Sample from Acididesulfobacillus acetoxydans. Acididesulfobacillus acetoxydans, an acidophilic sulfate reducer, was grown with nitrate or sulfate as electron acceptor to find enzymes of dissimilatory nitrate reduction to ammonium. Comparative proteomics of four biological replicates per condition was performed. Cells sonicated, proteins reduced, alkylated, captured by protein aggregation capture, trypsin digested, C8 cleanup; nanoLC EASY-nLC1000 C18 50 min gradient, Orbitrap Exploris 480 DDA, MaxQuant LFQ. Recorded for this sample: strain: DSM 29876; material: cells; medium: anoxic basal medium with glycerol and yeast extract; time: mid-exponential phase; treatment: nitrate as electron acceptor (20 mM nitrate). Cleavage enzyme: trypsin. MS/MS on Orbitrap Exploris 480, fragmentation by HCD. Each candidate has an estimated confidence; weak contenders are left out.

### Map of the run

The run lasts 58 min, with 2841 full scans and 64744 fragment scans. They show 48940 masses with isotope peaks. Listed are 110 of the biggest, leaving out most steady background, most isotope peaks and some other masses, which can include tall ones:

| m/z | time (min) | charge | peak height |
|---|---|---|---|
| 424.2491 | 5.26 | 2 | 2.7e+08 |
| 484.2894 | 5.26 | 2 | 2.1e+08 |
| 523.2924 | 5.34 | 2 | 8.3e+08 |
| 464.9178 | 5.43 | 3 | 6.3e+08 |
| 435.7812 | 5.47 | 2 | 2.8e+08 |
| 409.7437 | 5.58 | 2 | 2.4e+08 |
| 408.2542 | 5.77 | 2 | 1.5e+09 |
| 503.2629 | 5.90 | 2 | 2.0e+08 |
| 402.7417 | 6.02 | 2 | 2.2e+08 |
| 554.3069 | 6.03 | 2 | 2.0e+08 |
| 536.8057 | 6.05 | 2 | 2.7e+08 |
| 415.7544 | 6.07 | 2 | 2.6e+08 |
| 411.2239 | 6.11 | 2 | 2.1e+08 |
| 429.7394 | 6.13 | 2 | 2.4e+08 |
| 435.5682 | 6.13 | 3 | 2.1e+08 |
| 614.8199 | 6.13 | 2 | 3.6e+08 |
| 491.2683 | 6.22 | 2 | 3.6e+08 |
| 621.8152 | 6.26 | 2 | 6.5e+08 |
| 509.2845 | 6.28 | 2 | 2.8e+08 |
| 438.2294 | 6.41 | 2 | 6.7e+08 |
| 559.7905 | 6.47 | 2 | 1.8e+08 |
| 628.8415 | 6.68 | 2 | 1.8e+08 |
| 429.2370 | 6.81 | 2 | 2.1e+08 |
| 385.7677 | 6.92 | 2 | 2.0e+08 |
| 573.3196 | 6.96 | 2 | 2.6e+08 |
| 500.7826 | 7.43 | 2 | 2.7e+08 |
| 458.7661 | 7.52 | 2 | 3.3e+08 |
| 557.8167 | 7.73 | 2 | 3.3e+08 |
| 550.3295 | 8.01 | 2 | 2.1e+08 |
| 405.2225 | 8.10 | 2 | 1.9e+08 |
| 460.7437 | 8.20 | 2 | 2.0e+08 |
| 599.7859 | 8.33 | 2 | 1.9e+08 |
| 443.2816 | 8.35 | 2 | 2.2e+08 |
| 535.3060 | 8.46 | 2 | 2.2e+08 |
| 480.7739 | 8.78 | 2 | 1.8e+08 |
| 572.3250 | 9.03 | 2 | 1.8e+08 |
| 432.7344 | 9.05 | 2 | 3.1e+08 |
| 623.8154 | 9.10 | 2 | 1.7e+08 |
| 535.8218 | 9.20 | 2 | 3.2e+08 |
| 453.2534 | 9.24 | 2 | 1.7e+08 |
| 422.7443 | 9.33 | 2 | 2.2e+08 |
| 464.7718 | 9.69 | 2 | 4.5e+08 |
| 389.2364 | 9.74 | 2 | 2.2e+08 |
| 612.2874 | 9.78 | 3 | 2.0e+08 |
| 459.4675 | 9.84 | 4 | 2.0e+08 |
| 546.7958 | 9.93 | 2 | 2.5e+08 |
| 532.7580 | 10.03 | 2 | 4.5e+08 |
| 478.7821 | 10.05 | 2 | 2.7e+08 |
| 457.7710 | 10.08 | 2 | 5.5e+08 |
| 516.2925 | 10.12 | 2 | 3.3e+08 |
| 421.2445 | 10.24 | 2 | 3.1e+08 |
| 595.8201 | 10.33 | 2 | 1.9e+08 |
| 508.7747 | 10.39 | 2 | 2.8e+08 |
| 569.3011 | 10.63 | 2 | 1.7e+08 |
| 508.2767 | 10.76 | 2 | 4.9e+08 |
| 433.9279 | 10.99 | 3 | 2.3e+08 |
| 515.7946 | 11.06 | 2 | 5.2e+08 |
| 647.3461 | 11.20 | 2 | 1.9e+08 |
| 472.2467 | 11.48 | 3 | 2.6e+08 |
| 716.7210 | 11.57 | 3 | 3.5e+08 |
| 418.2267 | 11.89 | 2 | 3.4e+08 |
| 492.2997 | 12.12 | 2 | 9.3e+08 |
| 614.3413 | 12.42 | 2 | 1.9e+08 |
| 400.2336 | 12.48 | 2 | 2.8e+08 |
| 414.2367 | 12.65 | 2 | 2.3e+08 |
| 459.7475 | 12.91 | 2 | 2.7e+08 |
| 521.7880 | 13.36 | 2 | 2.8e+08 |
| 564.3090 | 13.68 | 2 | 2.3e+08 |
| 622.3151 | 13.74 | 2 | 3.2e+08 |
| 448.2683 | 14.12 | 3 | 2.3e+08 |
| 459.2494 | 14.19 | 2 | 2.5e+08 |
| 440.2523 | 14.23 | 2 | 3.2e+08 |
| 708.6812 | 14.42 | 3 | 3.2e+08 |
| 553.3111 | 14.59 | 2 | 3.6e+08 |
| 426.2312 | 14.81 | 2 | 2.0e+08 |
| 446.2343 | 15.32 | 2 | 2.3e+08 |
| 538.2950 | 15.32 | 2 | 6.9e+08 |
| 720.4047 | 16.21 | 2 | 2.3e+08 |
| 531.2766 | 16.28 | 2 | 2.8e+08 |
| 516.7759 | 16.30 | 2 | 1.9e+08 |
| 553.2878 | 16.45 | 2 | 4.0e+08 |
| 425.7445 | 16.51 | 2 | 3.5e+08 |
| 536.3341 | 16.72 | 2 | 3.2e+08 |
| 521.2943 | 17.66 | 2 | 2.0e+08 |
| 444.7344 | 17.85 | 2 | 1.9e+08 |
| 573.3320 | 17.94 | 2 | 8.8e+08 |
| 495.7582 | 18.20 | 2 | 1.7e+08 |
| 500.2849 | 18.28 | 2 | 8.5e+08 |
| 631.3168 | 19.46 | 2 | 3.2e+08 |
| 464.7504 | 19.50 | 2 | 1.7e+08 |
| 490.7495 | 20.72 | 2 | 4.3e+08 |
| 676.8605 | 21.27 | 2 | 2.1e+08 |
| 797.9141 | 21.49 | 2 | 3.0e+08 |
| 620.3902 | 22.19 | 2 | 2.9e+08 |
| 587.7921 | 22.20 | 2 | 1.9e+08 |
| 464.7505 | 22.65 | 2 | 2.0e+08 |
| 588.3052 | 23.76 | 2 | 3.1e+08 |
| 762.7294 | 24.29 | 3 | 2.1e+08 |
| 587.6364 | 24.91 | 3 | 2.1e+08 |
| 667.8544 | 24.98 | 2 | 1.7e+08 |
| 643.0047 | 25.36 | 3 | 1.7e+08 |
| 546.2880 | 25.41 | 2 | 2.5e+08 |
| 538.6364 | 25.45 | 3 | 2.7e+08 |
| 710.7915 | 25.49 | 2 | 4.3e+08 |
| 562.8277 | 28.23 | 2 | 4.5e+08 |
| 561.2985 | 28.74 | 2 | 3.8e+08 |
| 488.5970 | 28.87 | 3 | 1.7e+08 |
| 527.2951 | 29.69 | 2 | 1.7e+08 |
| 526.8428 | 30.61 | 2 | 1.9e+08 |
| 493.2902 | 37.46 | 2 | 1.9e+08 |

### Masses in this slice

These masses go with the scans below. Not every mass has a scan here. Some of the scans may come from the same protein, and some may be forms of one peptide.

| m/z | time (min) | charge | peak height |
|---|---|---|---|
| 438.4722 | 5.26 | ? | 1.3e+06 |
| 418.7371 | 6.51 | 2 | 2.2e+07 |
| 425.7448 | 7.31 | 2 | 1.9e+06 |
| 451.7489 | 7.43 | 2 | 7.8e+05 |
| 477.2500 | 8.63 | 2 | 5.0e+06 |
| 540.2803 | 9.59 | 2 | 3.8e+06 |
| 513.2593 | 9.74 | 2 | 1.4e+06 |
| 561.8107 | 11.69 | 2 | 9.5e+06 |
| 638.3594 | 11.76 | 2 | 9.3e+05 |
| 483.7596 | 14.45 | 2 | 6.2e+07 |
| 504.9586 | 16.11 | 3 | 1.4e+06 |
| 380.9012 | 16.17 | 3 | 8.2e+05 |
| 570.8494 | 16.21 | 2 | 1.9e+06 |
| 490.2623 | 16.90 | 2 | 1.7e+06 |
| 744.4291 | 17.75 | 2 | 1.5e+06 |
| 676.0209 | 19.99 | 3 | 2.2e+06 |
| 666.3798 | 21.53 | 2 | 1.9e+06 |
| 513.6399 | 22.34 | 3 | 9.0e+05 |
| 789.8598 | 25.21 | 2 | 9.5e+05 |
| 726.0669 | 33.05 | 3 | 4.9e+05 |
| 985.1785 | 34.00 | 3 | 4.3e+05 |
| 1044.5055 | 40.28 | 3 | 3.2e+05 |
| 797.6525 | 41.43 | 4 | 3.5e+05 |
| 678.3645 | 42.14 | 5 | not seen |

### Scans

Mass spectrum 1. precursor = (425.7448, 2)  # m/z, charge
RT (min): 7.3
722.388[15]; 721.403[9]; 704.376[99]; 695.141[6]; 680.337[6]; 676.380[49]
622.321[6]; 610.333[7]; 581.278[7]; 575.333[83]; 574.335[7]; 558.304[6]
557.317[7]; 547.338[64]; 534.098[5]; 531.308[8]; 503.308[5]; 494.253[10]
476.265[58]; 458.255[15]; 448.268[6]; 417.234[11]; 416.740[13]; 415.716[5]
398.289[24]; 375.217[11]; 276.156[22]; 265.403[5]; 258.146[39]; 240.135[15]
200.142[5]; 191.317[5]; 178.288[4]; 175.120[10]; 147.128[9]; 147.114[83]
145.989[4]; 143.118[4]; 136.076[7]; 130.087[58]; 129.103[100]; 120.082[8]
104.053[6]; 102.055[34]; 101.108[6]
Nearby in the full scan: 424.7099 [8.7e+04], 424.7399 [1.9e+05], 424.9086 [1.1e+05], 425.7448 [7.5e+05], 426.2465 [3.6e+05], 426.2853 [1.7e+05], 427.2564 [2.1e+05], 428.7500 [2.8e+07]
Best hit: RAFTVEK
Assignment confidence: high
Fragment ions: {"147.114": "y1", "276.156": "y2", "375.217": "b3", "476.265": "b4", "575.333": "b5", "704.376": "b6", "129.103": "y1-H2O", "130.087": "y1-NH3", "258.146": "y2-H2O", "458.255": "b4-H2O", "557.317": "b5-H2O", "558.304": "b5-NH3", "448.268": "a4", "547.338": "a5", "676.380": "a6", "416.740": "precursor-H2O(2+)", "417.234": "precursor-NH3(2+)", "101.108": "imm(K)", "102.055": "imm(E)", "120.082": "imm(F)"}

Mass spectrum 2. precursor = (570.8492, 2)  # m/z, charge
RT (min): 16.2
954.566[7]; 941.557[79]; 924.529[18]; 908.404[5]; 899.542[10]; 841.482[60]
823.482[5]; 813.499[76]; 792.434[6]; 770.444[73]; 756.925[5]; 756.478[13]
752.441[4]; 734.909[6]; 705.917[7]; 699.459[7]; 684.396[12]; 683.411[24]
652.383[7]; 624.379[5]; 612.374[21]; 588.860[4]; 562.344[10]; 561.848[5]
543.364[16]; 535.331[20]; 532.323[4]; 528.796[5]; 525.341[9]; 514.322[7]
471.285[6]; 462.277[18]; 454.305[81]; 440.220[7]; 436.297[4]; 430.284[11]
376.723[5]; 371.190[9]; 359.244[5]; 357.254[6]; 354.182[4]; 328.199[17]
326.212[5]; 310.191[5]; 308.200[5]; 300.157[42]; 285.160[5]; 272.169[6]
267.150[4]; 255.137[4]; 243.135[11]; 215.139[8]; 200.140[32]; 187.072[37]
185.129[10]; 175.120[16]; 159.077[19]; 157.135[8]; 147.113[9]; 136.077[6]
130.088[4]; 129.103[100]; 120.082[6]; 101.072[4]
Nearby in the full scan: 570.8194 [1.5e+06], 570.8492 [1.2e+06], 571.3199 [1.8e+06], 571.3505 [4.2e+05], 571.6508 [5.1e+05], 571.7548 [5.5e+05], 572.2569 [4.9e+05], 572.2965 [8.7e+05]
Best hit: AKQGGGVLAALR
Assignment confidence: very high
Fragment ions: {"175.120": "y1", "359.244": "y3", "430.284": "y4", "543.364": "y5", "699.459": "y7", "756.478": "y8", "813.499": "y9", "941.557": "y10", "471.285": "y10(2+)", "535.331": "y11(2+)", "200.140": "b2", "328.199": "b3", "924.529": "y10-NH3", "310.191": "b3-H2O", "561.848": "precursor-H2O(2+)", "562.344": "precursor-NH3(2+)", "101.072": "imm(Q)"}
Probable co-eluting peptide: DALASASAPPIK, charge 2, m/z 570.82; its peaks: y1 147.113, b2 187.072, b3 300.157, y3 357.254, y4 454.305, y5 525.341, y6 612.374, y7 683.411, y8 770.444, y9 841.482, y10 954.566

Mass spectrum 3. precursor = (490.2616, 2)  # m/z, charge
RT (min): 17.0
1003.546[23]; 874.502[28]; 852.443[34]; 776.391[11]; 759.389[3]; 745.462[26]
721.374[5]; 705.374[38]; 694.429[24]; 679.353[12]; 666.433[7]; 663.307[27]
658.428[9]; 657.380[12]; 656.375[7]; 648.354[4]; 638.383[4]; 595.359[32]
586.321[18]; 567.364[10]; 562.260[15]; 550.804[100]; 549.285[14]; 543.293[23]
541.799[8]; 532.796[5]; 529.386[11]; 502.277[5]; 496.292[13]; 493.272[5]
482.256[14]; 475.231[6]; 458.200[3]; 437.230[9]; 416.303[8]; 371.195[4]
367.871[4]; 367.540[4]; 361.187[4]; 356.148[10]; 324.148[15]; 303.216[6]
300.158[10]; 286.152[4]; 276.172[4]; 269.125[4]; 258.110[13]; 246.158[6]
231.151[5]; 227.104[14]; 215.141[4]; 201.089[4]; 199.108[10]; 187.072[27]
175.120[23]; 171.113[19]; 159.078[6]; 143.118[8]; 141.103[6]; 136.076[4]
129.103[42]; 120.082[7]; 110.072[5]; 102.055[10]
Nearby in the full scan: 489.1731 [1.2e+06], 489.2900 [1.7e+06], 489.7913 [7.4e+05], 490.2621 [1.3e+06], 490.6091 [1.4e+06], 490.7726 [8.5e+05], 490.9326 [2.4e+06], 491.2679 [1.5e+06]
Best hit: WHIPAEAR
Assignment confidence: high
Fragment ions: {"175.120": "y1", "246.158": "y2", "543.293": "y5", "656.375": "y6", "324.148": "b2", "437.230": "b3", "102.055": "imm(E)", "110.072": "imm(H)"}
Probable co-eluting peptide: ERPLVVLTSNGER, charge 3, m/z 490.61; its peaks: b2 286.152, y3 361.187, y4 475.231, b4 496.292, y5 562.260, b5 595.359, y6 663.307, b6 694.429, y7 776.391

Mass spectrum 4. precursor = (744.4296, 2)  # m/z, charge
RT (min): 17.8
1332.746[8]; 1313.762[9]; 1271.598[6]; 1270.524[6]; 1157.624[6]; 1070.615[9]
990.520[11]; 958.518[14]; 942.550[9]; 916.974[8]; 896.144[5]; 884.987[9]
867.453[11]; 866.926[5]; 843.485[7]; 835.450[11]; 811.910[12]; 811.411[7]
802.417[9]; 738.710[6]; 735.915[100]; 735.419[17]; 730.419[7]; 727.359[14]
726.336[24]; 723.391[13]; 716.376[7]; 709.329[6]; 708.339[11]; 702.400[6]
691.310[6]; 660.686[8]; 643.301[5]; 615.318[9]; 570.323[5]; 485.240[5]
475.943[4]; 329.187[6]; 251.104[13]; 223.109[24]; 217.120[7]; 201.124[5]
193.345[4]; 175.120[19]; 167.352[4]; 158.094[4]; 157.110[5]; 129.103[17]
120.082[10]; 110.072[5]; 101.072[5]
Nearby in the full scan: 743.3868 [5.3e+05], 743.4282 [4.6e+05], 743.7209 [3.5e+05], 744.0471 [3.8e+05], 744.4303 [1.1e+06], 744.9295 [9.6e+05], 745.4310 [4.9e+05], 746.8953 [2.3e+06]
Best hit: RFQQGIIVQSVGR
Assignment confidence: high
Fragment ions: {"175.120": "y1", "843.485": "b7", "942.550": "b8", "1070.615": "b9", "1157.624": "b10", "157.110": "y1-H2O", "158.094": "y1-NH3", "570.323": "b10-H2O(2+)", "735.419": "precursor-H2O(2+)", "735.915": "precursor-NH3(2+)", "101.072": "imm(Q)", "120.082": "imm(F)"}

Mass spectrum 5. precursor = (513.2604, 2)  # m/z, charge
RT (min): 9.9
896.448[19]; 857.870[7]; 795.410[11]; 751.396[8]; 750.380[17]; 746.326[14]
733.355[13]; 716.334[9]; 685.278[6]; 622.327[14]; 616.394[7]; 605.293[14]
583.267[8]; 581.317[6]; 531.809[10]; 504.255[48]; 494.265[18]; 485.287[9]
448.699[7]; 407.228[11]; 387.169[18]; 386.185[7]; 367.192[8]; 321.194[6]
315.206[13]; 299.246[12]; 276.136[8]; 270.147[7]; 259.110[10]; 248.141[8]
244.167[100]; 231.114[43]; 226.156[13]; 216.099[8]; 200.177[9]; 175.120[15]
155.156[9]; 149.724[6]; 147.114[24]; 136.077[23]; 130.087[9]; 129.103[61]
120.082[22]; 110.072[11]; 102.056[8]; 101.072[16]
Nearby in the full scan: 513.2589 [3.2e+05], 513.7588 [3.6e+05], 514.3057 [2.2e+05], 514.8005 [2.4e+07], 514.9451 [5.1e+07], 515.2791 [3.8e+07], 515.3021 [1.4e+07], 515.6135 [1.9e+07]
Best hit: QFQQSYPK
Assignment confidence: very high
Fragment ions: {"147.114": "y1", "244.167": "y2", "407.228": "y3", "494.265": "y4", "622.327": "y5", "750.380": "y6", "276.136": "b2", "129.103": "y1-H2O", "130.087": "y1-NH3", "226.156": "y2-H2O", "605.293": "y5-NH3", "733.355": "y6-NH3", "259.110": "b2-NH3", "386.185": "b3-H2O", "387.169": "b3-NH3", "101.072": "a1", "248.141": "a2", "504.255": "precursor-H2O(2+)", "216.099": "internal QS", "120.082": "imm(F)", "136.077": "imm(Y)"}

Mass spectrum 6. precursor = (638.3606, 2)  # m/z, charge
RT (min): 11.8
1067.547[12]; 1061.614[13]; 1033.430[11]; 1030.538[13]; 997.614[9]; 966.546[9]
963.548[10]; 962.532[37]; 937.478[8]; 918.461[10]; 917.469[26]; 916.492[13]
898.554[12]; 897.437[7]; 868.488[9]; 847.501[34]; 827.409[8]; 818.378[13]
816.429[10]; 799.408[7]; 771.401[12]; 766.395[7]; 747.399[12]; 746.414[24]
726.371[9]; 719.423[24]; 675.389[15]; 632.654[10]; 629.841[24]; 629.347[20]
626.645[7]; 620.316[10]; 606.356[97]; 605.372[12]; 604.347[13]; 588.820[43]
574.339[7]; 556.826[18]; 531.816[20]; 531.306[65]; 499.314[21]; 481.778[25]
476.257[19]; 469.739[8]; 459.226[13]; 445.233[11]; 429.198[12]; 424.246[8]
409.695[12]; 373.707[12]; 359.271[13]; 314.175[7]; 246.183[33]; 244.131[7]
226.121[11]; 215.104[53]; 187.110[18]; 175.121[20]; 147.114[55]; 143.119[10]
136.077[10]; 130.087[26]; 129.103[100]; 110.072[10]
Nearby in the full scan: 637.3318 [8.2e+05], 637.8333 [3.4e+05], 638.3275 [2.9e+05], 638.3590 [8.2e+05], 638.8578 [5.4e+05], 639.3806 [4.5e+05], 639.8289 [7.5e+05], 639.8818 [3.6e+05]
Best hit: VDVDKNM[Oxidation]VLVK
Assignment confidence: very high
Fragment ions: {"147.114": "y1", "246.183": "y2", "359.271": "y3", "605.372": "y5", "719.423": "y6", "847.501": "y7", "962.532": "y8", "481.778": "y8(2+)", "1061.614": "y9", "531.306": "y9(2+)", "588.820": "y10(2+)", "215.104": "b2", "314.175": "b3", "429.198": "b4", "818.378": "b7", "409.695": "b7(2+)", "459.226": "b8(2+)", "1030.538": "b9", "129.103": "y1-H2O", "130.087": "y1-NH3", "997.614": "y9-CH4SO", "556.826": "y10-CH4SO(2+)", "187.110": "a2", "606.356": "precursor-CH4SO(2+)", "629.347": "precursor-H2O(2+)", "629.841": "precursor-NH3(2+)", "244.131": "internal DK"}

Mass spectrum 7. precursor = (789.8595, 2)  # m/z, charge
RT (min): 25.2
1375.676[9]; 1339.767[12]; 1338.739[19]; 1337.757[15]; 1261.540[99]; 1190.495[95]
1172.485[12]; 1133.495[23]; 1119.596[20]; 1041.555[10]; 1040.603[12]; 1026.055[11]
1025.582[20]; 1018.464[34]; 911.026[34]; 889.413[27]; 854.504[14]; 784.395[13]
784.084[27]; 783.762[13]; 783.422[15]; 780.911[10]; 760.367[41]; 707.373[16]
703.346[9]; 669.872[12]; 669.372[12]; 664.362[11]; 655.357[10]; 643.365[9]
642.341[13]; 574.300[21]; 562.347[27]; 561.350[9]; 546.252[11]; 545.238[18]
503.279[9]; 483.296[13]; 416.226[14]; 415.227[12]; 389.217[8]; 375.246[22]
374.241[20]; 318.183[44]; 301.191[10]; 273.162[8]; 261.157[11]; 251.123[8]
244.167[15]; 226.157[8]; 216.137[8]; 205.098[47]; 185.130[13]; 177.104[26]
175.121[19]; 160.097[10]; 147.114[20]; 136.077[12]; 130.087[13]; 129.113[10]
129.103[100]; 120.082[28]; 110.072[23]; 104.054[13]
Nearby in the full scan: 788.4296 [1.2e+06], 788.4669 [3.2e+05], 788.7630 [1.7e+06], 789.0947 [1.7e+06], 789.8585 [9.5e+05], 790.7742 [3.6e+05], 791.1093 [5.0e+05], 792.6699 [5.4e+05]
Best hit: GFIAGDEEGESWGPK
Assignment confidence: very high
Fragment ions: {"147.114": "y1", "244.167": "y2", "301.191": "y3", "574.300": "y5", "703.346": "y6", "760.367": "y7", "889.413": "y8", "1018.464": "y9", "1133.495": "y10", "1190.495": "y11", "1261.540": "y12", "205.098": "b2", "318.183": "b3", "389.217": "b4", "129.103": "y1-H2O", "130.087": "y1-NH3", "226.157": "y2-H2O", "1172.485": "y11-H2O", "177.104": "a2", "185.130": "internal IA", "120.082": "imm(F)"}

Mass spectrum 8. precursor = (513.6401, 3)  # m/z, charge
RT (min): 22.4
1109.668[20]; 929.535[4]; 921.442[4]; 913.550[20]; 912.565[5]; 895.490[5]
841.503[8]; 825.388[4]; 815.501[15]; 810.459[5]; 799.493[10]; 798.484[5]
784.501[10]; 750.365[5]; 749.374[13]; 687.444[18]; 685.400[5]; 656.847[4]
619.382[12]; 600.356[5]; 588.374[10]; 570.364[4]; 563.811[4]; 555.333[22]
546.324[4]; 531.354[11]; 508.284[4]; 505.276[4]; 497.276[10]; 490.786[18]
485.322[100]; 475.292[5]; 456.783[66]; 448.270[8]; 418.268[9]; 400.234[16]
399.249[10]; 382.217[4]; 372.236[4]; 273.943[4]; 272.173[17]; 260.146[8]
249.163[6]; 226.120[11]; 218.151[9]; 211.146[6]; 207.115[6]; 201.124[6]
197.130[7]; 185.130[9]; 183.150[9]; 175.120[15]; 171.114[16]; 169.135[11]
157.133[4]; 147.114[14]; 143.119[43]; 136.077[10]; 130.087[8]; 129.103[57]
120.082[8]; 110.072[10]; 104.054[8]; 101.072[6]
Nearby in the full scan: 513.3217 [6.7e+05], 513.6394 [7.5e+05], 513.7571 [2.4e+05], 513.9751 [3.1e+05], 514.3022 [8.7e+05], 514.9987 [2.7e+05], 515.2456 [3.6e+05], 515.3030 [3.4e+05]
Best hit: AVMKPVEGT[Dehydrated]ILTVAK
Assignment confidence: moderate
Alternative assignments: AVMKPVE[Dehydrated]GTILTVAK (very low)
Fragment ions under the best match: {"147.114": "y1", "218.151": "y2", "418.268": "y4", "531.354": "y5", "784.501": "y8", "913.550": "y9", "1109.668": "y11", "555.333": "y11(2+)", "619.382": "y12(2+)", "171.114": "b2", "129.103": "y1-H2O", "130.087": "y1-NH3", "201.124": "y2-NH3", "448.270": "y9-H2O(2+)", "546.324": "y11-H2O(2+)", "207.115": "b4-NH3(2+)", "143.119": "a2", "104.054": "imm(M)"}

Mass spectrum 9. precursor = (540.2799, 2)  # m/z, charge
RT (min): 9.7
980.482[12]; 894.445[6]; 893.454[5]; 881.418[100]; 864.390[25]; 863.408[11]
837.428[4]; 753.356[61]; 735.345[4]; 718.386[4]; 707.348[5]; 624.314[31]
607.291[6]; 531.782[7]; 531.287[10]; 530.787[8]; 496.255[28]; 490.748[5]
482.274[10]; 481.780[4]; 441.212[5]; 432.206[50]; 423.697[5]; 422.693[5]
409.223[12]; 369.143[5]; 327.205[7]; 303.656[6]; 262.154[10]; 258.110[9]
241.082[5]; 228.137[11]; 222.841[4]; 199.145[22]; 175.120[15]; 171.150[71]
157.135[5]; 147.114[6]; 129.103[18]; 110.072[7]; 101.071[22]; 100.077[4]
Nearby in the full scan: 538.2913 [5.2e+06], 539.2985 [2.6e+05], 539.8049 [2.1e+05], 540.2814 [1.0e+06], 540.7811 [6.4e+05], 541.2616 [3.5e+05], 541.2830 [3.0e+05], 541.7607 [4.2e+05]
Best hit: VVQEQSFSR
Assignment confidence: very high
Fragment ions: {"175.120": "y1", "262.154": "y2", "409.223": "y3", "496.255": "y4", "624.314": "y5", "753.356": "y6", "881.418": "y7", "441.212": "y7(2+)", "980.482": "y8", "490.748": "y8(2+)", "199.145": "b2", "327.205": "b3", "607.291": "y5-NH3", "303.656": "y5-H2O(2+)", "735.345": "y6-H2O", "863.408": "y7-H2O", "864.390": "y7-NH3", "432.206": "y7-H2O(2+)", "171.150": "a2", "228.137": "internal VQ", "258.110": "internal QE", "101.071": "imm(Q)"}

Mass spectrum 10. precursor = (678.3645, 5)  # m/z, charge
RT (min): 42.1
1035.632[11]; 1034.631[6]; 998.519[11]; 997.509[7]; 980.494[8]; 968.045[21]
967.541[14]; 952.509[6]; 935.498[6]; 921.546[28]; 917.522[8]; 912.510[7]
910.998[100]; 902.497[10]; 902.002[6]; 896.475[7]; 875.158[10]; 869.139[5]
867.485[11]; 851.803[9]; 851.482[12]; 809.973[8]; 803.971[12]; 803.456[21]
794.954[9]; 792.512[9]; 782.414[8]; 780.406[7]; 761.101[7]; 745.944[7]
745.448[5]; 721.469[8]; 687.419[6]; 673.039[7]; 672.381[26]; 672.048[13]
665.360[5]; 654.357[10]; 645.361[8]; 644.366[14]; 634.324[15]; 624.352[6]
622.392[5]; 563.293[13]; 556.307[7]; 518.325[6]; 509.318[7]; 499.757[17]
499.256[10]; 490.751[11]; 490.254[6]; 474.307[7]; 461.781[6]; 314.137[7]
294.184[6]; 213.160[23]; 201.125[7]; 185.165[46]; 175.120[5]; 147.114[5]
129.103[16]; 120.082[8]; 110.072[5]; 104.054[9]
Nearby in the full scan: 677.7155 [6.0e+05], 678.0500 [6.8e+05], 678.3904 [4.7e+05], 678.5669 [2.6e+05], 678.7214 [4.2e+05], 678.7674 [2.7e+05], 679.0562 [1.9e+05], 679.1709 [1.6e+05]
Best hit: LSNPSLAEAAAVVSMGSLMGARGNSGVILSQLMR
Assignment confidence: low
Fragment ions: {"175.120": "y1", "902.002": "y17(2+)", "201.125": "b2", "499.256": "b5", "665.360": "b7-H2O", "104.054": "imm(M)", "902.497": "y17(2+) 13C"}
Probable co-eluting peptide: TPDLGGIQNTIEAVLYAKK, charge 3, m/z 677.72; its peaks: y1 147.114, b3 314.137, y6 721.469, b8 782.414, y8 921.546, b10 997.509, y9 1034.631

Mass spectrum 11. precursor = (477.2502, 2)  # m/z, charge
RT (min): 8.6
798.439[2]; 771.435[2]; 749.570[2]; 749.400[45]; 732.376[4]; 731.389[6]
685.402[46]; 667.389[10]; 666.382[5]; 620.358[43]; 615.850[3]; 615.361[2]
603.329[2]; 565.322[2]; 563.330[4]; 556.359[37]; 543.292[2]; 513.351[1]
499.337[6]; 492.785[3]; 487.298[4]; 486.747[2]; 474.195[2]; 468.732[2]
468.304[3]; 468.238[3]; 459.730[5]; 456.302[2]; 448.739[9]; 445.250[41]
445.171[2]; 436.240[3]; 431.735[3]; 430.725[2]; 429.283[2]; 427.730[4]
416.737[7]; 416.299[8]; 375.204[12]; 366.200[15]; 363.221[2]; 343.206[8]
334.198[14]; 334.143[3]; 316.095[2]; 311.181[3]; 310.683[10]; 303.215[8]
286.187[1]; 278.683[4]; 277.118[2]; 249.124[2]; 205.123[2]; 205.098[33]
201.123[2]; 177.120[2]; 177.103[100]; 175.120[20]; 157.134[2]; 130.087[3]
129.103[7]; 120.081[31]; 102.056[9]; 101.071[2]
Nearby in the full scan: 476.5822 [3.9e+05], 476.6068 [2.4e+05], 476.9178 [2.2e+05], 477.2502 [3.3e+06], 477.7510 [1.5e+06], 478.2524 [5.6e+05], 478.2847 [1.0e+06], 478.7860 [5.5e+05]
Best hit: GFEGM[Oxidation]IKR
Assignment confidence: very high
Fragment ions: {"175.120": "y1", "303.215": "y2", "416.299": "y3", "620.358": "y5", "310.683": "y5(2+)", "749.400": "y6", "375.204": "y6(2+)", "448.739": "y7(2+)", "205.098": "b2", "334.143": "b3", "286.187": "y2-NH3", "499.337": "y4-CH4SO", "556.359": "y5-CH4SO", "603.329": "y5-NH3", "278.683": "y5-CH4SO(2+)", "685.402": "y6-CH4SO", "731.389": "y6-H2O", "732.376": "y6-NH3", "343.206": "y6-CH4SO(2+)", "366.200": "y6-H2O(2+)", "416.737": "y7-CH4SO(2+)", "177.103": "a2", "445.250": "precursor-CH4SO(2+)", "468.732": "precursor-NH3(2+)", "249.124": "internal FE-CO", "277.118": "internal FE", "102.056": "imm(E)", "120.081": "imm(F)"}

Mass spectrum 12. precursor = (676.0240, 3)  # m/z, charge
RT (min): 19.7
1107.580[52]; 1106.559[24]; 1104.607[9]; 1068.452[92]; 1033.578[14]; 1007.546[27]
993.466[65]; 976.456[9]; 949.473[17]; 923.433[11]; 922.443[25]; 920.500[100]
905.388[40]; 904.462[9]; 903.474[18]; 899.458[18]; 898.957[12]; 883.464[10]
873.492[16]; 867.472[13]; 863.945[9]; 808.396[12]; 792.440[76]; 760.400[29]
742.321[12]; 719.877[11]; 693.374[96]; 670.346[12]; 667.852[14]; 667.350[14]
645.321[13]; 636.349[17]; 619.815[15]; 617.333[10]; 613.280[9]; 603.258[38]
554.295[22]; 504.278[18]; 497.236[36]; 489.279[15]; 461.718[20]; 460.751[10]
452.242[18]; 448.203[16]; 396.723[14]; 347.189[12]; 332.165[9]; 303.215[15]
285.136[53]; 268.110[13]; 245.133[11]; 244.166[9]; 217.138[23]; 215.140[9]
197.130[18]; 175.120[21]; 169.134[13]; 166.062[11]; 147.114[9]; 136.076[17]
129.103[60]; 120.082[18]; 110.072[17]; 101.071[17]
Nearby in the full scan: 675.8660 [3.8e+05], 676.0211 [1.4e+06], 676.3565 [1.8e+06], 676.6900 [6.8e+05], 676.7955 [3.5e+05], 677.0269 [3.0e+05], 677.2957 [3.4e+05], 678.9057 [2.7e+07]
Best hit: KTAATDGYNAIQVGFGEKR
Assignment confidence: very high
Fragment ions: {"175.120": "y1", "303.215": "y2", "489.279": "y4", "636.349": "y5", "693.374": "y6", "347.189": "y6(2+)", "792.440": "y7", "396.723": "y7(2+)", "920.500": "y8", "460.751": "y8(2+)", "1033.578": "y9", "1104.607": "y10", "719.877": "y13(2+)", "898.957": "y17(2+)", "949.473": "y18(2+)", "645.321": "b7", "808.396": "b8", "922.443": "b9", "461.718": "b9(2+)", "993.466": "b10", "497.236": "b10(2+)", "1106.559": "b11", "667.350": "b13(2+)", "903.474": "y8-NH3", "452.242": "y8-NH3(2+)", "976.456": "b10-NH3", "670.346": "precursor-NH3(3+)", "101.071": "imm(Q)", "120.082": "imm(F)", "136.076": "imm(Y)", "667.852": "b13(2+) 13C", "899.458": "y17(2+) 13C"}
Probable co-eluting peptide: FHYYEGYSMR, charge 2, m/z 676.79; its peaks: b2 285.136, b3 448.203, y5 613.280, y6 742.321, y7 905.388, y8 1068.452

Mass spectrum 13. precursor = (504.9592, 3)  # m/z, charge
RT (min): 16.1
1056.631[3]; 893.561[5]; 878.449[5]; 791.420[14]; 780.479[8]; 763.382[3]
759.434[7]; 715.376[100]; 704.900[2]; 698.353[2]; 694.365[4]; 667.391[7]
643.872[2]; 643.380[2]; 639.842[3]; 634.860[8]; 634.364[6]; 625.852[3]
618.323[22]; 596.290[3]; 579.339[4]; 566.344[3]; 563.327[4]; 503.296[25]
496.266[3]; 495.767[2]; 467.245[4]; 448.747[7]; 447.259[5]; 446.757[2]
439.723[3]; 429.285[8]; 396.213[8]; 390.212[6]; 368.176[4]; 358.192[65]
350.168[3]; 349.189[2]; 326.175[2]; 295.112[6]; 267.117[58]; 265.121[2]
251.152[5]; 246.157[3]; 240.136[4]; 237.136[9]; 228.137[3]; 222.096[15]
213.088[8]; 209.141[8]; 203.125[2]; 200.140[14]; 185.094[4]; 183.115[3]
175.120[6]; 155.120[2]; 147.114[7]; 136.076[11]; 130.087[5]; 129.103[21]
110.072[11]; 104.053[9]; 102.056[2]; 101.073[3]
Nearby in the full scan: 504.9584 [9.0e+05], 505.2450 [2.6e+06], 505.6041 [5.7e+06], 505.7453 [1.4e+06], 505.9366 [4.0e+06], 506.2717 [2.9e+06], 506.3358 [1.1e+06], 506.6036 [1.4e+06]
Best hit: NLQTYLITHPGKK
Assignment confidence: very high
Fragment ions: {"147.114": "y1", "429.285": "y4", "566.344": "y5", "667.391": "y6", "780.479": "y7", "893.561": "y8", "1056.631": "y9", "579.339": "y10(2+)", "228.137": "b2", "129.103": "y1-H2O", "130.087": "y1-NH3", "634.364": "y11-H2O(2+)", "634.860": "y11-NH3(2+)", "715.376": "b6-H2O", "200.140": "a2", "101.073": "imm(Q)", "110.072": "imm(H)", "136.076": "imm(Y)"}
Probable co-eluting peptide: HVMVEKPMAMTLK, charge 3, m/z 505.60; its peaks: b2 237.136, b3 368.176, b4 467.245, y5 563.327, b5 596.290, y6 694.365, y7 791.420

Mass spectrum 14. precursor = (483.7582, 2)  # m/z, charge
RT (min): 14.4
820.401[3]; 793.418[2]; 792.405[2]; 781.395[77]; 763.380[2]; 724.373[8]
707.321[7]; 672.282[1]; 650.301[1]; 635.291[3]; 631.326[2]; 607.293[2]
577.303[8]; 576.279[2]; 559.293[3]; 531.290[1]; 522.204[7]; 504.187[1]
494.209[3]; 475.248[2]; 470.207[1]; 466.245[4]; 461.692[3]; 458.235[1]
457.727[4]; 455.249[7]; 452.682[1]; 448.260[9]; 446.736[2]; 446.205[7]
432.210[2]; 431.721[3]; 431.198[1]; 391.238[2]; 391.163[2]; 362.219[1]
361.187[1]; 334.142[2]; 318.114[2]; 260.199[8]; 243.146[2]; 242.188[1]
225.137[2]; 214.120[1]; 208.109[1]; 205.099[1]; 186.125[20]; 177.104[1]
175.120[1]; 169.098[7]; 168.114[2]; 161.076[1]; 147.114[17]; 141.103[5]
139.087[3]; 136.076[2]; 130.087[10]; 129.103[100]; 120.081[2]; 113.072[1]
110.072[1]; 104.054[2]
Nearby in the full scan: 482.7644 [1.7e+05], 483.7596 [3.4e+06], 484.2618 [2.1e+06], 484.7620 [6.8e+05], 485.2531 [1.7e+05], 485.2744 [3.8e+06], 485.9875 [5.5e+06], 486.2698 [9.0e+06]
Best hit: GKGFEGMIK
Assignment confidence: very high
Fragment ions: {"147.114": "y1", "260.199": "y2", "391.238": "y3", "448.260": "y4", "577.303": "y5", "724.373": "y6", "781.395": "y7", "455.249": "y8(2+)", "186.125": "b2", "243.146": "b3", "576.279": "b6", "707.321": "b7", "820.401": "b8", "129.103": "y1-H2O", "130.087": "y1-NH3", "242.188": "y2-H2O", "559.293": "y5-H2O", "763.380": "y7-H2O", "446.736": "y8-NH3(2+)", "168.114": "b2-H2O", "169.098": "b2-NH3", "225.137": "b3-H2O", "792.405": "a8", "475.248": "precursor-NH3(2+)", "177.104": "internal GF-CO", "205.099": "internal GF", "318.114": "internal EGM", "334.142": "internal GFE", "391.163": "internal GFEG", "431.198": "internal EGMI", "104.054": "imm(M)", "120.081": "imm(F)"}

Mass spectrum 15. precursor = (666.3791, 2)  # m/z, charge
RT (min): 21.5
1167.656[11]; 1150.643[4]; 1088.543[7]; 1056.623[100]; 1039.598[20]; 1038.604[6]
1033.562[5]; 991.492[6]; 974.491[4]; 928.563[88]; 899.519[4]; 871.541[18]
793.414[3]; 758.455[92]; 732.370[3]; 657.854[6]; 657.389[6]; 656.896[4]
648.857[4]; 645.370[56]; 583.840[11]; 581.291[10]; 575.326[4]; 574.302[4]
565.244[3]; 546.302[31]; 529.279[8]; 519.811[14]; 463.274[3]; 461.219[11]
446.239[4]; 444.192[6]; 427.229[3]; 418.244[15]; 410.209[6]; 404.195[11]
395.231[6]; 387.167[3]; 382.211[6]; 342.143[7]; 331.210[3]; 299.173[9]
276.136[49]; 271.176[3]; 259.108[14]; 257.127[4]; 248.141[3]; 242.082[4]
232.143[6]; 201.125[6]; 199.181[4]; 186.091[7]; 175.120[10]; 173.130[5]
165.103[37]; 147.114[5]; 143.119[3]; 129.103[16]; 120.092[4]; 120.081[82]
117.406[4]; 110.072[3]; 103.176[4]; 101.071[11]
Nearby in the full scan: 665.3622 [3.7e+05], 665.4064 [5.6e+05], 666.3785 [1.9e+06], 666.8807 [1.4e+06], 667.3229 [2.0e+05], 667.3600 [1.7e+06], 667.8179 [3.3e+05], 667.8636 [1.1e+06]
Best hit: FQQGIIVQSVGR
Assignment confidence: very high
Fragment ions: {"175.120": "y1", "232.143": "y2", "331.210": "y3", "418.244": "y4", "546.302": "y5", "645.370": "y6", "758.455": "y7", "871.541": "y8", "928.563": "y9", "1056.623": "y10", "276.136": "b2", "404.195": "b3", "461.219": "b4", "574.302": "b5", "529.279": "y5-NH3", "1038.604": "y10-H2O", "1039.598": "y10-NH3", "519.811": "y10-H2O(2+)", "1167.656": "y11-NH3", "583.840": "y11-H2O(2+)", "259.108": "b2-NH3", "387.167": "b3-NH3", "444.192": "b4-NH3", "248.141": "a2", "257.127": "internal QQ", "299.173": "internal QGI", "427.229": "internal QQGI", "101.071": "imm(Q)", "120.081": "imm(F)"}

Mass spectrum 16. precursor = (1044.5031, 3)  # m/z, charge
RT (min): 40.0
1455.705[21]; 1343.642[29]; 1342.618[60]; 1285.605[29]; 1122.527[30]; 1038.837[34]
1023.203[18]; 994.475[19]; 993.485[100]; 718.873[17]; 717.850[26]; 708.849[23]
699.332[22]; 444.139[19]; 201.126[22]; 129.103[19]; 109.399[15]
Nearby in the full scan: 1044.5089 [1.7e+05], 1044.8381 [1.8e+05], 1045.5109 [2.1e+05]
Best hit: DIEAVDRFNDKMIELGYEPMGEFGISR
Assignment confidence: low
Fragment ions: {"993.485": "y9", "1122.527": "y10", "1285.605": "y11", "1342.618": "y12", "1455.705": "y13", "717.850": "b12(2+)", "1343.642": "y23-NH3(2+)", "708.849": "b12-H2O(2+)", "201.126": "a2", "1038.837": "precursor-NH3(3+)"}

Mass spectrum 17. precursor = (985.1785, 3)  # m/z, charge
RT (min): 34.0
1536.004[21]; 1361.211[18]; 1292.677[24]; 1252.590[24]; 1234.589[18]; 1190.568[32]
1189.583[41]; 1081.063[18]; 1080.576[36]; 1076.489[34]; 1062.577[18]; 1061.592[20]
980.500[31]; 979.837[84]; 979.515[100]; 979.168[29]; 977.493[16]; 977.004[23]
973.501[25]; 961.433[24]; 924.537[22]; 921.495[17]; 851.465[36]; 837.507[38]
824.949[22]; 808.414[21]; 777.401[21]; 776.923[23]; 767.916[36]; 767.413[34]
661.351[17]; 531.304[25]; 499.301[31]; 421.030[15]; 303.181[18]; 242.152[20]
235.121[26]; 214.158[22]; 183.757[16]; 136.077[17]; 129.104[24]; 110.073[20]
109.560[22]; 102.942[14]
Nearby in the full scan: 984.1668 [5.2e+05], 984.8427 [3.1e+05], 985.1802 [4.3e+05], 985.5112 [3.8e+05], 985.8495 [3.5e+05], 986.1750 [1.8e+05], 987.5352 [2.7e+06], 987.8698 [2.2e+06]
Best hit: HPEFSPLELSDPAPDFIHSPQLPGAVR
Assignment confidence: high
Fragment ions: {"499.301": "y5", "837.507": "y8", "924.537": "y9", "1061.592": "y10", "531.304": "y10(2+)", "767.413": "y14(2+)", "851.465": "y16(2+)", "235.121": "b2", "808.414": "b7", "1252.590": "b11", "1234.589": "b11-H2O", "979.168": "precursor-H2O(3+)", "979.515": "precursor-NH3(3+)", "110.073": "imm(H)", "767.916": "y14(2+) 13C"}

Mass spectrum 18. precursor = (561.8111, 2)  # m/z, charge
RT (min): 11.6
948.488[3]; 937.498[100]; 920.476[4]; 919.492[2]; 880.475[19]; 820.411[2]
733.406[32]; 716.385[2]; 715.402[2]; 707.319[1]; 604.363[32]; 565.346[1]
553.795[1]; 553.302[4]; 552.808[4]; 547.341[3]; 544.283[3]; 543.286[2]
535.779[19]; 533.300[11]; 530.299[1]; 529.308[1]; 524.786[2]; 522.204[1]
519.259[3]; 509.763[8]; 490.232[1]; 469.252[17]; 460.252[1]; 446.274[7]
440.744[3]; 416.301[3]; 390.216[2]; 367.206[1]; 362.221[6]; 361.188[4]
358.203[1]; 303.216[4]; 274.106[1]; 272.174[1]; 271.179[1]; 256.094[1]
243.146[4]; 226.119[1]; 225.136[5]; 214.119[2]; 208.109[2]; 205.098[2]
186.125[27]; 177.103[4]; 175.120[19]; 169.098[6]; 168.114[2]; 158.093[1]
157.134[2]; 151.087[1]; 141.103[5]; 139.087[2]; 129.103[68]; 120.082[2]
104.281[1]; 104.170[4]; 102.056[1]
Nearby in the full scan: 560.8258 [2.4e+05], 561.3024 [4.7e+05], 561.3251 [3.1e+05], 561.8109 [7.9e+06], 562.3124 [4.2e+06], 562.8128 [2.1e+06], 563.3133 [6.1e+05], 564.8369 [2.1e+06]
Against scan 14, this peptide measures about 156.11 Da heavier. Shared peaks include that scan's b2, b3, b7 and b8. Shifted by that mass: scan 14's y1 to 303.216 (y2 here), y2 to 416.301 (y3 here), y3 to 547.341 (y4 here), y4 to 604.363 (y5 here), y5 to 733.406 (y6 here).
Best hit: GKGFEGMIKR
Assignment confidence: very high
Fragment ions: {"175.120": "y1", "303.216": "y2", "416.301": "y3", "547.341": "y4", "604.363": "y5", "733.406": "y6", "367.206": "y6(2+)", "880.475": "y7", "440.744": "y7(2+)", "937.498": "y8", "469.252": "y8(2+)", "533.300": "y9(2+)", "186.125": "b2", "243.146": "b3", "390.216": "b4", "519.259": "b5", "707.319": "b7", "820.411": "b8", "158.093": "y1-NH3", "715.402": "y6-H2O", "716.385": "y6-NH3", "358.203": "y6-H2O(2+)", "919.492": "y8-H2O", "920.476": "y8-NH3", "460.252": "y8-H2O(2+)", "524.786": "y9-NH3(2+)", "168.114": "b2-H2O", "169.098": "b2-NH3", "225.136": "b3-H2O", "226.119": "b3-NH3", "362.221": "a4", "552.808": "precursor-H2O(2+)", "553.302": "precursor-NH3(2+)", "177.103": "internal GF-CO", "205.098": "internal GF", "102.056": "imm(E)", "120.082": "imm(F)"}

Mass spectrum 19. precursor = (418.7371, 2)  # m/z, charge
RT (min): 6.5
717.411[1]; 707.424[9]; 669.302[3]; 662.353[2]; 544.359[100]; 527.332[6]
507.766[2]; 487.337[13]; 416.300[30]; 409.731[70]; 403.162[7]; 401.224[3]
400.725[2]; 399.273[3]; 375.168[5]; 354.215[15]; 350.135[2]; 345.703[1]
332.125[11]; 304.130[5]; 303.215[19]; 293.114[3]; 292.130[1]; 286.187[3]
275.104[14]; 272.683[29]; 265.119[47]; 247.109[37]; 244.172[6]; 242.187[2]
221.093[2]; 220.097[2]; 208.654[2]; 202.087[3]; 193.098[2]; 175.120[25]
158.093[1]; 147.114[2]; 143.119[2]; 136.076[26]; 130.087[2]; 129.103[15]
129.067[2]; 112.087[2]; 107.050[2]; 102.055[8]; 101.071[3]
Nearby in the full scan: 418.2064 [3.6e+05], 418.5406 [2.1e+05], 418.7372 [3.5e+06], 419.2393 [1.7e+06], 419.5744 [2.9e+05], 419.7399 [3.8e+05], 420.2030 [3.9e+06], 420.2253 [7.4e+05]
Best hit: EYGALKR
Assignment confidence: very high
Fragment ions: {"175.120": "y1", "303.215": "y2", "416.300": "y3", "487.337": "y4", "244.172": "y4(2+)", "544.359": "y5", "272.683": "y5(2+)", "707.424": "y6", "354.215": "y6(2+)", "293.114": "b2", "350.135": "b3", "662.353": "b6", "158.093": "y1-NH3", "286.187": "y2-NH3", "399.273": "y3-NH3", "527.332": "y5-NH3", "345.703": "y6-NH3(2+)", "275.104": "b2-H2O", "332.125": "b3-H2O", "403.162": "b4-H2O", "102.055": "a1", "265.119": "a2", "409.731": "precursor-H2O(2+)", "101.071": "internal GA-CO", "129.067": "internal GA", "193.098": "internal YG-CO", "221.093": "internal YG", "242.187": "internal LK", "292.130": "internal YGA", "112.087": "imm(R-NH3)", "136.076": "imm(Y)"}

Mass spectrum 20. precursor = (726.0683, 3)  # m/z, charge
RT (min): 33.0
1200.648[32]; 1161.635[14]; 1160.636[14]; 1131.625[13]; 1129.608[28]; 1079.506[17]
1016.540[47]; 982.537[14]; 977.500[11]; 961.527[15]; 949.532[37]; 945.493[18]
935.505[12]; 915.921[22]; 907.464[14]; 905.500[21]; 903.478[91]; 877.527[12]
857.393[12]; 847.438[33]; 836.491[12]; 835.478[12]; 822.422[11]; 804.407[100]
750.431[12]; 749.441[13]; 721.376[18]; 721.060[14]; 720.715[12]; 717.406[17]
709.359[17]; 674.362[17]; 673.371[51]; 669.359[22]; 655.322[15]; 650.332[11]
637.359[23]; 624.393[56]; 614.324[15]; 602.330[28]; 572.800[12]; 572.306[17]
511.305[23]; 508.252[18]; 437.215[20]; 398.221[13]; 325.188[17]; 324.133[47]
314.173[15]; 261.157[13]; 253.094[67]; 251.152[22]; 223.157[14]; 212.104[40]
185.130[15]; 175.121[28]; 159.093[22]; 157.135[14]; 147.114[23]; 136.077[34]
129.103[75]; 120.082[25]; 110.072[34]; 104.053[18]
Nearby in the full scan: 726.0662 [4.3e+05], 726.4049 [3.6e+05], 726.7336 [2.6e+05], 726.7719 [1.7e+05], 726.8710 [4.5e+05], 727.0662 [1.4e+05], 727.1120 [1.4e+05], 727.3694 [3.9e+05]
Best hit: HIFILPNNPNIVMAAEQVR
Assignment confidence: very high
Fragment ions: {"175.121": "y1", "602.330": "y5", "673.371": "y6", "804.407": "y7", "903.478": "y8", "251.152": "b2", "398.221": "b3", "511.305": "b4", "624.393": "b5", "835.478": "b7", "949.532": "b8", "1160.636": "b10", "637.359": "b11(2+)", "572.306": "b10-NH3(2+)", "223.157": "a2", "212.104": "internal PN", "325.188": "internal LPN", "650.332": "internal PNNPNI", "104.053": "imm(M)", "110.072": "imm(H)", "120.082": "imm(F)", "1161.635": "b10 13C"}
Probable co-eluting peptide: DHALAFFNYLNK, charge 2, m/z 726.87; its peaks: y1 147.114, b2 253.094, y2 261.157, b3 324.133, b4 437.215, b5 508.252, b6 655.322, y7 945.493, b9 1079.506, y9 1129.608, y10 1200.648

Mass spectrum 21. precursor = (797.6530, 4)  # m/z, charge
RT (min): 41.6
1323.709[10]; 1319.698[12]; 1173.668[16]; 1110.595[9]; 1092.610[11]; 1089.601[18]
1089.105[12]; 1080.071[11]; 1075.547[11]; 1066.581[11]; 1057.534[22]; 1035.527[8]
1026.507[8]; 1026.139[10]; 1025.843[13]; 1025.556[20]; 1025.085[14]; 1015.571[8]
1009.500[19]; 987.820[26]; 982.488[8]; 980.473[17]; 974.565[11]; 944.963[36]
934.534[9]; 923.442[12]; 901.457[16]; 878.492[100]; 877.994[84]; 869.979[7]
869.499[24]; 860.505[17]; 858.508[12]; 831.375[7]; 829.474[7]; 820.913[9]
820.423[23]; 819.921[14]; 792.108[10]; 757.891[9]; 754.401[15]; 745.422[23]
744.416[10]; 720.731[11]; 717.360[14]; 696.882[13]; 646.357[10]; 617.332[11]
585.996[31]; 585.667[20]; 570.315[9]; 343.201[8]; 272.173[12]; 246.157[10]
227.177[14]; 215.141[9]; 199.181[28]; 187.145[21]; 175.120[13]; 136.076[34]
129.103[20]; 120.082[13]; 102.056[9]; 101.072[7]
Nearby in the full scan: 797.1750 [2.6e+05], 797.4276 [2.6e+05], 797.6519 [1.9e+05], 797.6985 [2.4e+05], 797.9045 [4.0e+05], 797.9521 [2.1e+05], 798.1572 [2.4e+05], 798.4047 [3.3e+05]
Best hit: LLAERFPDDIESYMDGKDSFIKELEAR
Assignment confidence: very high
Fragment ions: {"175.120": "y1", "246.157": "y2", "617.332": "y5", "745.422": "y6", "858.508": "y7", "1092.610": "y9", "696.882": "y12(2+)", "754.401": "y13(2+)", "819.921": "y14(2+)", "901.457": "y15(2+)", "944.963": "y16(2+)", "1009.500": "y17(2+)", "987.820": "y25(3+)", "227.177": "b2", "1057.534": "b9", "199.181": "a2", "102.056": "imm(E)", "120.082": "imm(F)", "136.076": "imm(Y)", "820.423": "y14(2+) 13C"}

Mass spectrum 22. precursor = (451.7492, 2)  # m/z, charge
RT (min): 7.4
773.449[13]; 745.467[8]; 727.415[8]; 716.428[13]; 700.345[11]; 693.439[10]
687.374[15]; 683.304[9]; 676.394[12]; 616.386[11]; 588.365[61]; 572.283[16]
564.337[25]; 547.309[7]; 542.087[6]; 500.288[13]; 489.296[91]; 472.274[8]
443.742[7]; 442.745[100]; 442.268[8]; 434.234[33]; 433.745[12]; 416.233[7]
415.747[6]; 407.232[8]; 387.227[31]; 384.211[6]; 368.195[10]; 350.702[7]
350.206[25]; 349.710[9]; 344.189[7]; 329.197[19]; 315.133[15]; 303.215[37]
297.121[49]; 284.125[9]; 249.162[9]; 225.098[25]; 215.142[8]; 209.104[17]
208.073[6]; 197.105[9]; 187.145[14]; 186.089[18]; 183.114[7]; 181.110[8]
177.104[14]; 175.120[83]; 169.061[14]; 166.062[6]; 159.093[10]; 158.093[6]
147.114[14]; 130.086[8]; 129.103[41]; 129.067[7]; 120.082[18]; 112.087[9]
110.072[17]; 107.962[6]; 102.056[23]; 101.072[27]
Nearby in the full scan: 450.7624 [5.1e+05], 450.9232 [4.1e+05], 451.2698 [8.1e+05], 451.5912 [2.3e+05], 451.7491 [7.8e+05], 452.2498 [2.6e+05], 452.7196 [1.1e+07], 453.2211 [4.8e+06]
Best hit: EGQVWKR
Assignment confidence: very high
Fragment ions: {"175.120": "y1", "303.215": "y2", "489.296": "y3", "588.365": "y4", "716.428": "y5", "773.449": "y6", "387.227": "y6(2+)", "315.133": "b3", "158.093": "y1-NH3", "472.274": "y3-NH3", "350.206": "y5-NH3(2+)", "169.061": "b2-H2O", "297.121": "b3-H2O", "102.056": "a1", "442.745": "precursor-H2O(2+)", "186.089": "internal GQ", "101.072": "imm(Q)", "112.087": "imm(R-NH3)", "159.093": "imm(W)"}

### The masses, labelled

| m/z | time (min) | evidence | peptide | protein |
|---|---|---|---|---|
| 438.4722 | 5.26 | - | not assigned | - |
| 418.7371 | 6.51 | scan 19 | EYGALKR | GrpB protein (A0A8S0Y3R3) |
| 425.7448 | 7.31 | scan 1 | RAFTVEK | Glycosyl transferases group 1 protein (A0A8S0Y1N4) |
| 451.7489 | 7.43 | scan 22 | EGQVWKR | glgB |
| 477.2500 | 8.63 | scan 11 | GFEGM[Oxidation]IKR | rplC |
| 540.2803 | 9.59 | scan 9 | VVQEQSFSR | HTH-type transcriptional regulator CysL (A0A8S0Y3Z1) |
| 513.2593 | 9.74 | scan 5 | QFQQSYPK | HTH-type transcriptional regulator CysL (A0A8S0Y3Z1) |
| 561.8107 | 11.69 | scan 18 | GKGFEGMIKR | rplC |
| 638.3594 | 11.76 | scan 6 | VDVDKNM[Oxidation]VLVK | rplC |
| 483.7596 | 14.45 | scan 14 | GKGFEGMIK | rplC |
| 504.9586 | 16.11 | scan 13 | NLQTYLITHPGKK | glgB |
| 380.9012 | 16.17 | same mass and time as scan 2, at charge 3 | AKQGGGVLAALR | DAK2 domain fusion protein YloV (A0A8S0Y449) |
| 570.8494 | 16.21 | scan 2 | AKQGGGVLAALR | DAK2 domain fusion protein YloV (A0A8S0Y449) |
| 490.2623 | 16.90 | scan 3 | WHIPAEAR | Glycosyl transferases group 1 protein (A0A8S0Y1N4) |
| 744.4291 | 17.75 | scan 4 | RFQQGIIVQSVGR | Predicted metal-binding protein (A0A8S0W6X1) |
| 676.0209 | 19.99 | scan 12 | KTAATDGYNAIQVGFGEKR | rplC |
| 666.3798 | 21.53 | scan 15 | FQQGIIVQSVGR | Predicted metal-binding protein (A0A8S0W6X1) |
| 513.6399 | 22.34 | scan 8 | AVMKPVEGT[Dehydrated]ILTVAK (site uncertain) | DAK2 domain fusion protein YloV (A0A8S0Y449) |
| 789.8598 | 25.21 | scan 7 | GFIAGDEEGESWGPK | 3-hydroxypropionyl-coenzyme A dehydratase (A0A8S0WY10) |
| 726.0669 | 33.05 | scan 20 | HIFILPNNPNIVMAAEQVR | DAK2 domain fusion protein YloV (A0A8S0Y449) |
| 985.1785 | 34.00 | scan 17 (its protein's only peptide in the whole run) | HPEFSPLELSDPAPDFIHSPQLPGAVR | Phosphatidylethanolamine N-methyltransferase (A0A8S0VVH5) (rests on one peptide) |
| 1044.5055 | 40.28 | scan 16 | DIEAVDRFNDKMIELGYEPMGEFGISR (uncertain) | GrpB protein (A0A8S0Y3R3), if the peptide is right |
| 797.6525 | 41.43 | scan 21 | LLAERFPDDIESYMDGKDSFIKELEAR | GrpB protein (A0A8S0Y3R3) |
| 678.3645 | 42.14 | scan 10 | LSNPSLAEAAAVVSMGSLMGARGNSGVILSQLMR (only a guess) | DAK2 domain fusion protein YloV (A0A8S0Y449), if the peptide is right |

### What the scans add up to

- Scans 1 and 3: 2 peptides of Glycosyl transferases group 1 protein (DEACI_0342, A0A8S0Y1N4). These scans cover residues 188-195 and 348-354 of its 369 residues.
- Scans 2, 8 and 20: 3 peptides of DAK2 domain fusion protein YloV (DEACI_0846, A0A8S0Y449). These scans cover residues 131-145, 155-166 and 439-457 of its 607 residues. Scan 10 may belong here too.
- Scans 4 and 15: 2 peptides of Predicted metal-binding protein (DEACI_0861, A0A8S0W6X1). These scans cover residues 67-79 of its 179 residues.
- Scans 5 and 9: 2 peptides of HTH-type transcriptional regulator CysL (DEACI_1740, A0A8S0Y3Z1). These scans cover residues 44-52 and 144-151 of its 329 residues.
- Scans 6, 11, 12, 14 and 18: 5 peptides of Large ribosomal subunit protein uL3 (rplC, A0A8S0WWA4). These scans cover residues 39-57, 118-127 and 181-191 of its 214 residues.
- Scans 13 and 22: 2 peptides of 1,4-alpha-glucan branching enzyme GlgB (glgB, A0A8S0Y483). These scans cover residues 318-324 and 452-464 of its 634 residues.
- Scans 19 and 21: 2 peptides of GrpB protein (DEACI_2916, A0A8S0Y3R3). These scans cover residues 129-162 of its 170 residues. Scan 16 may belong here too.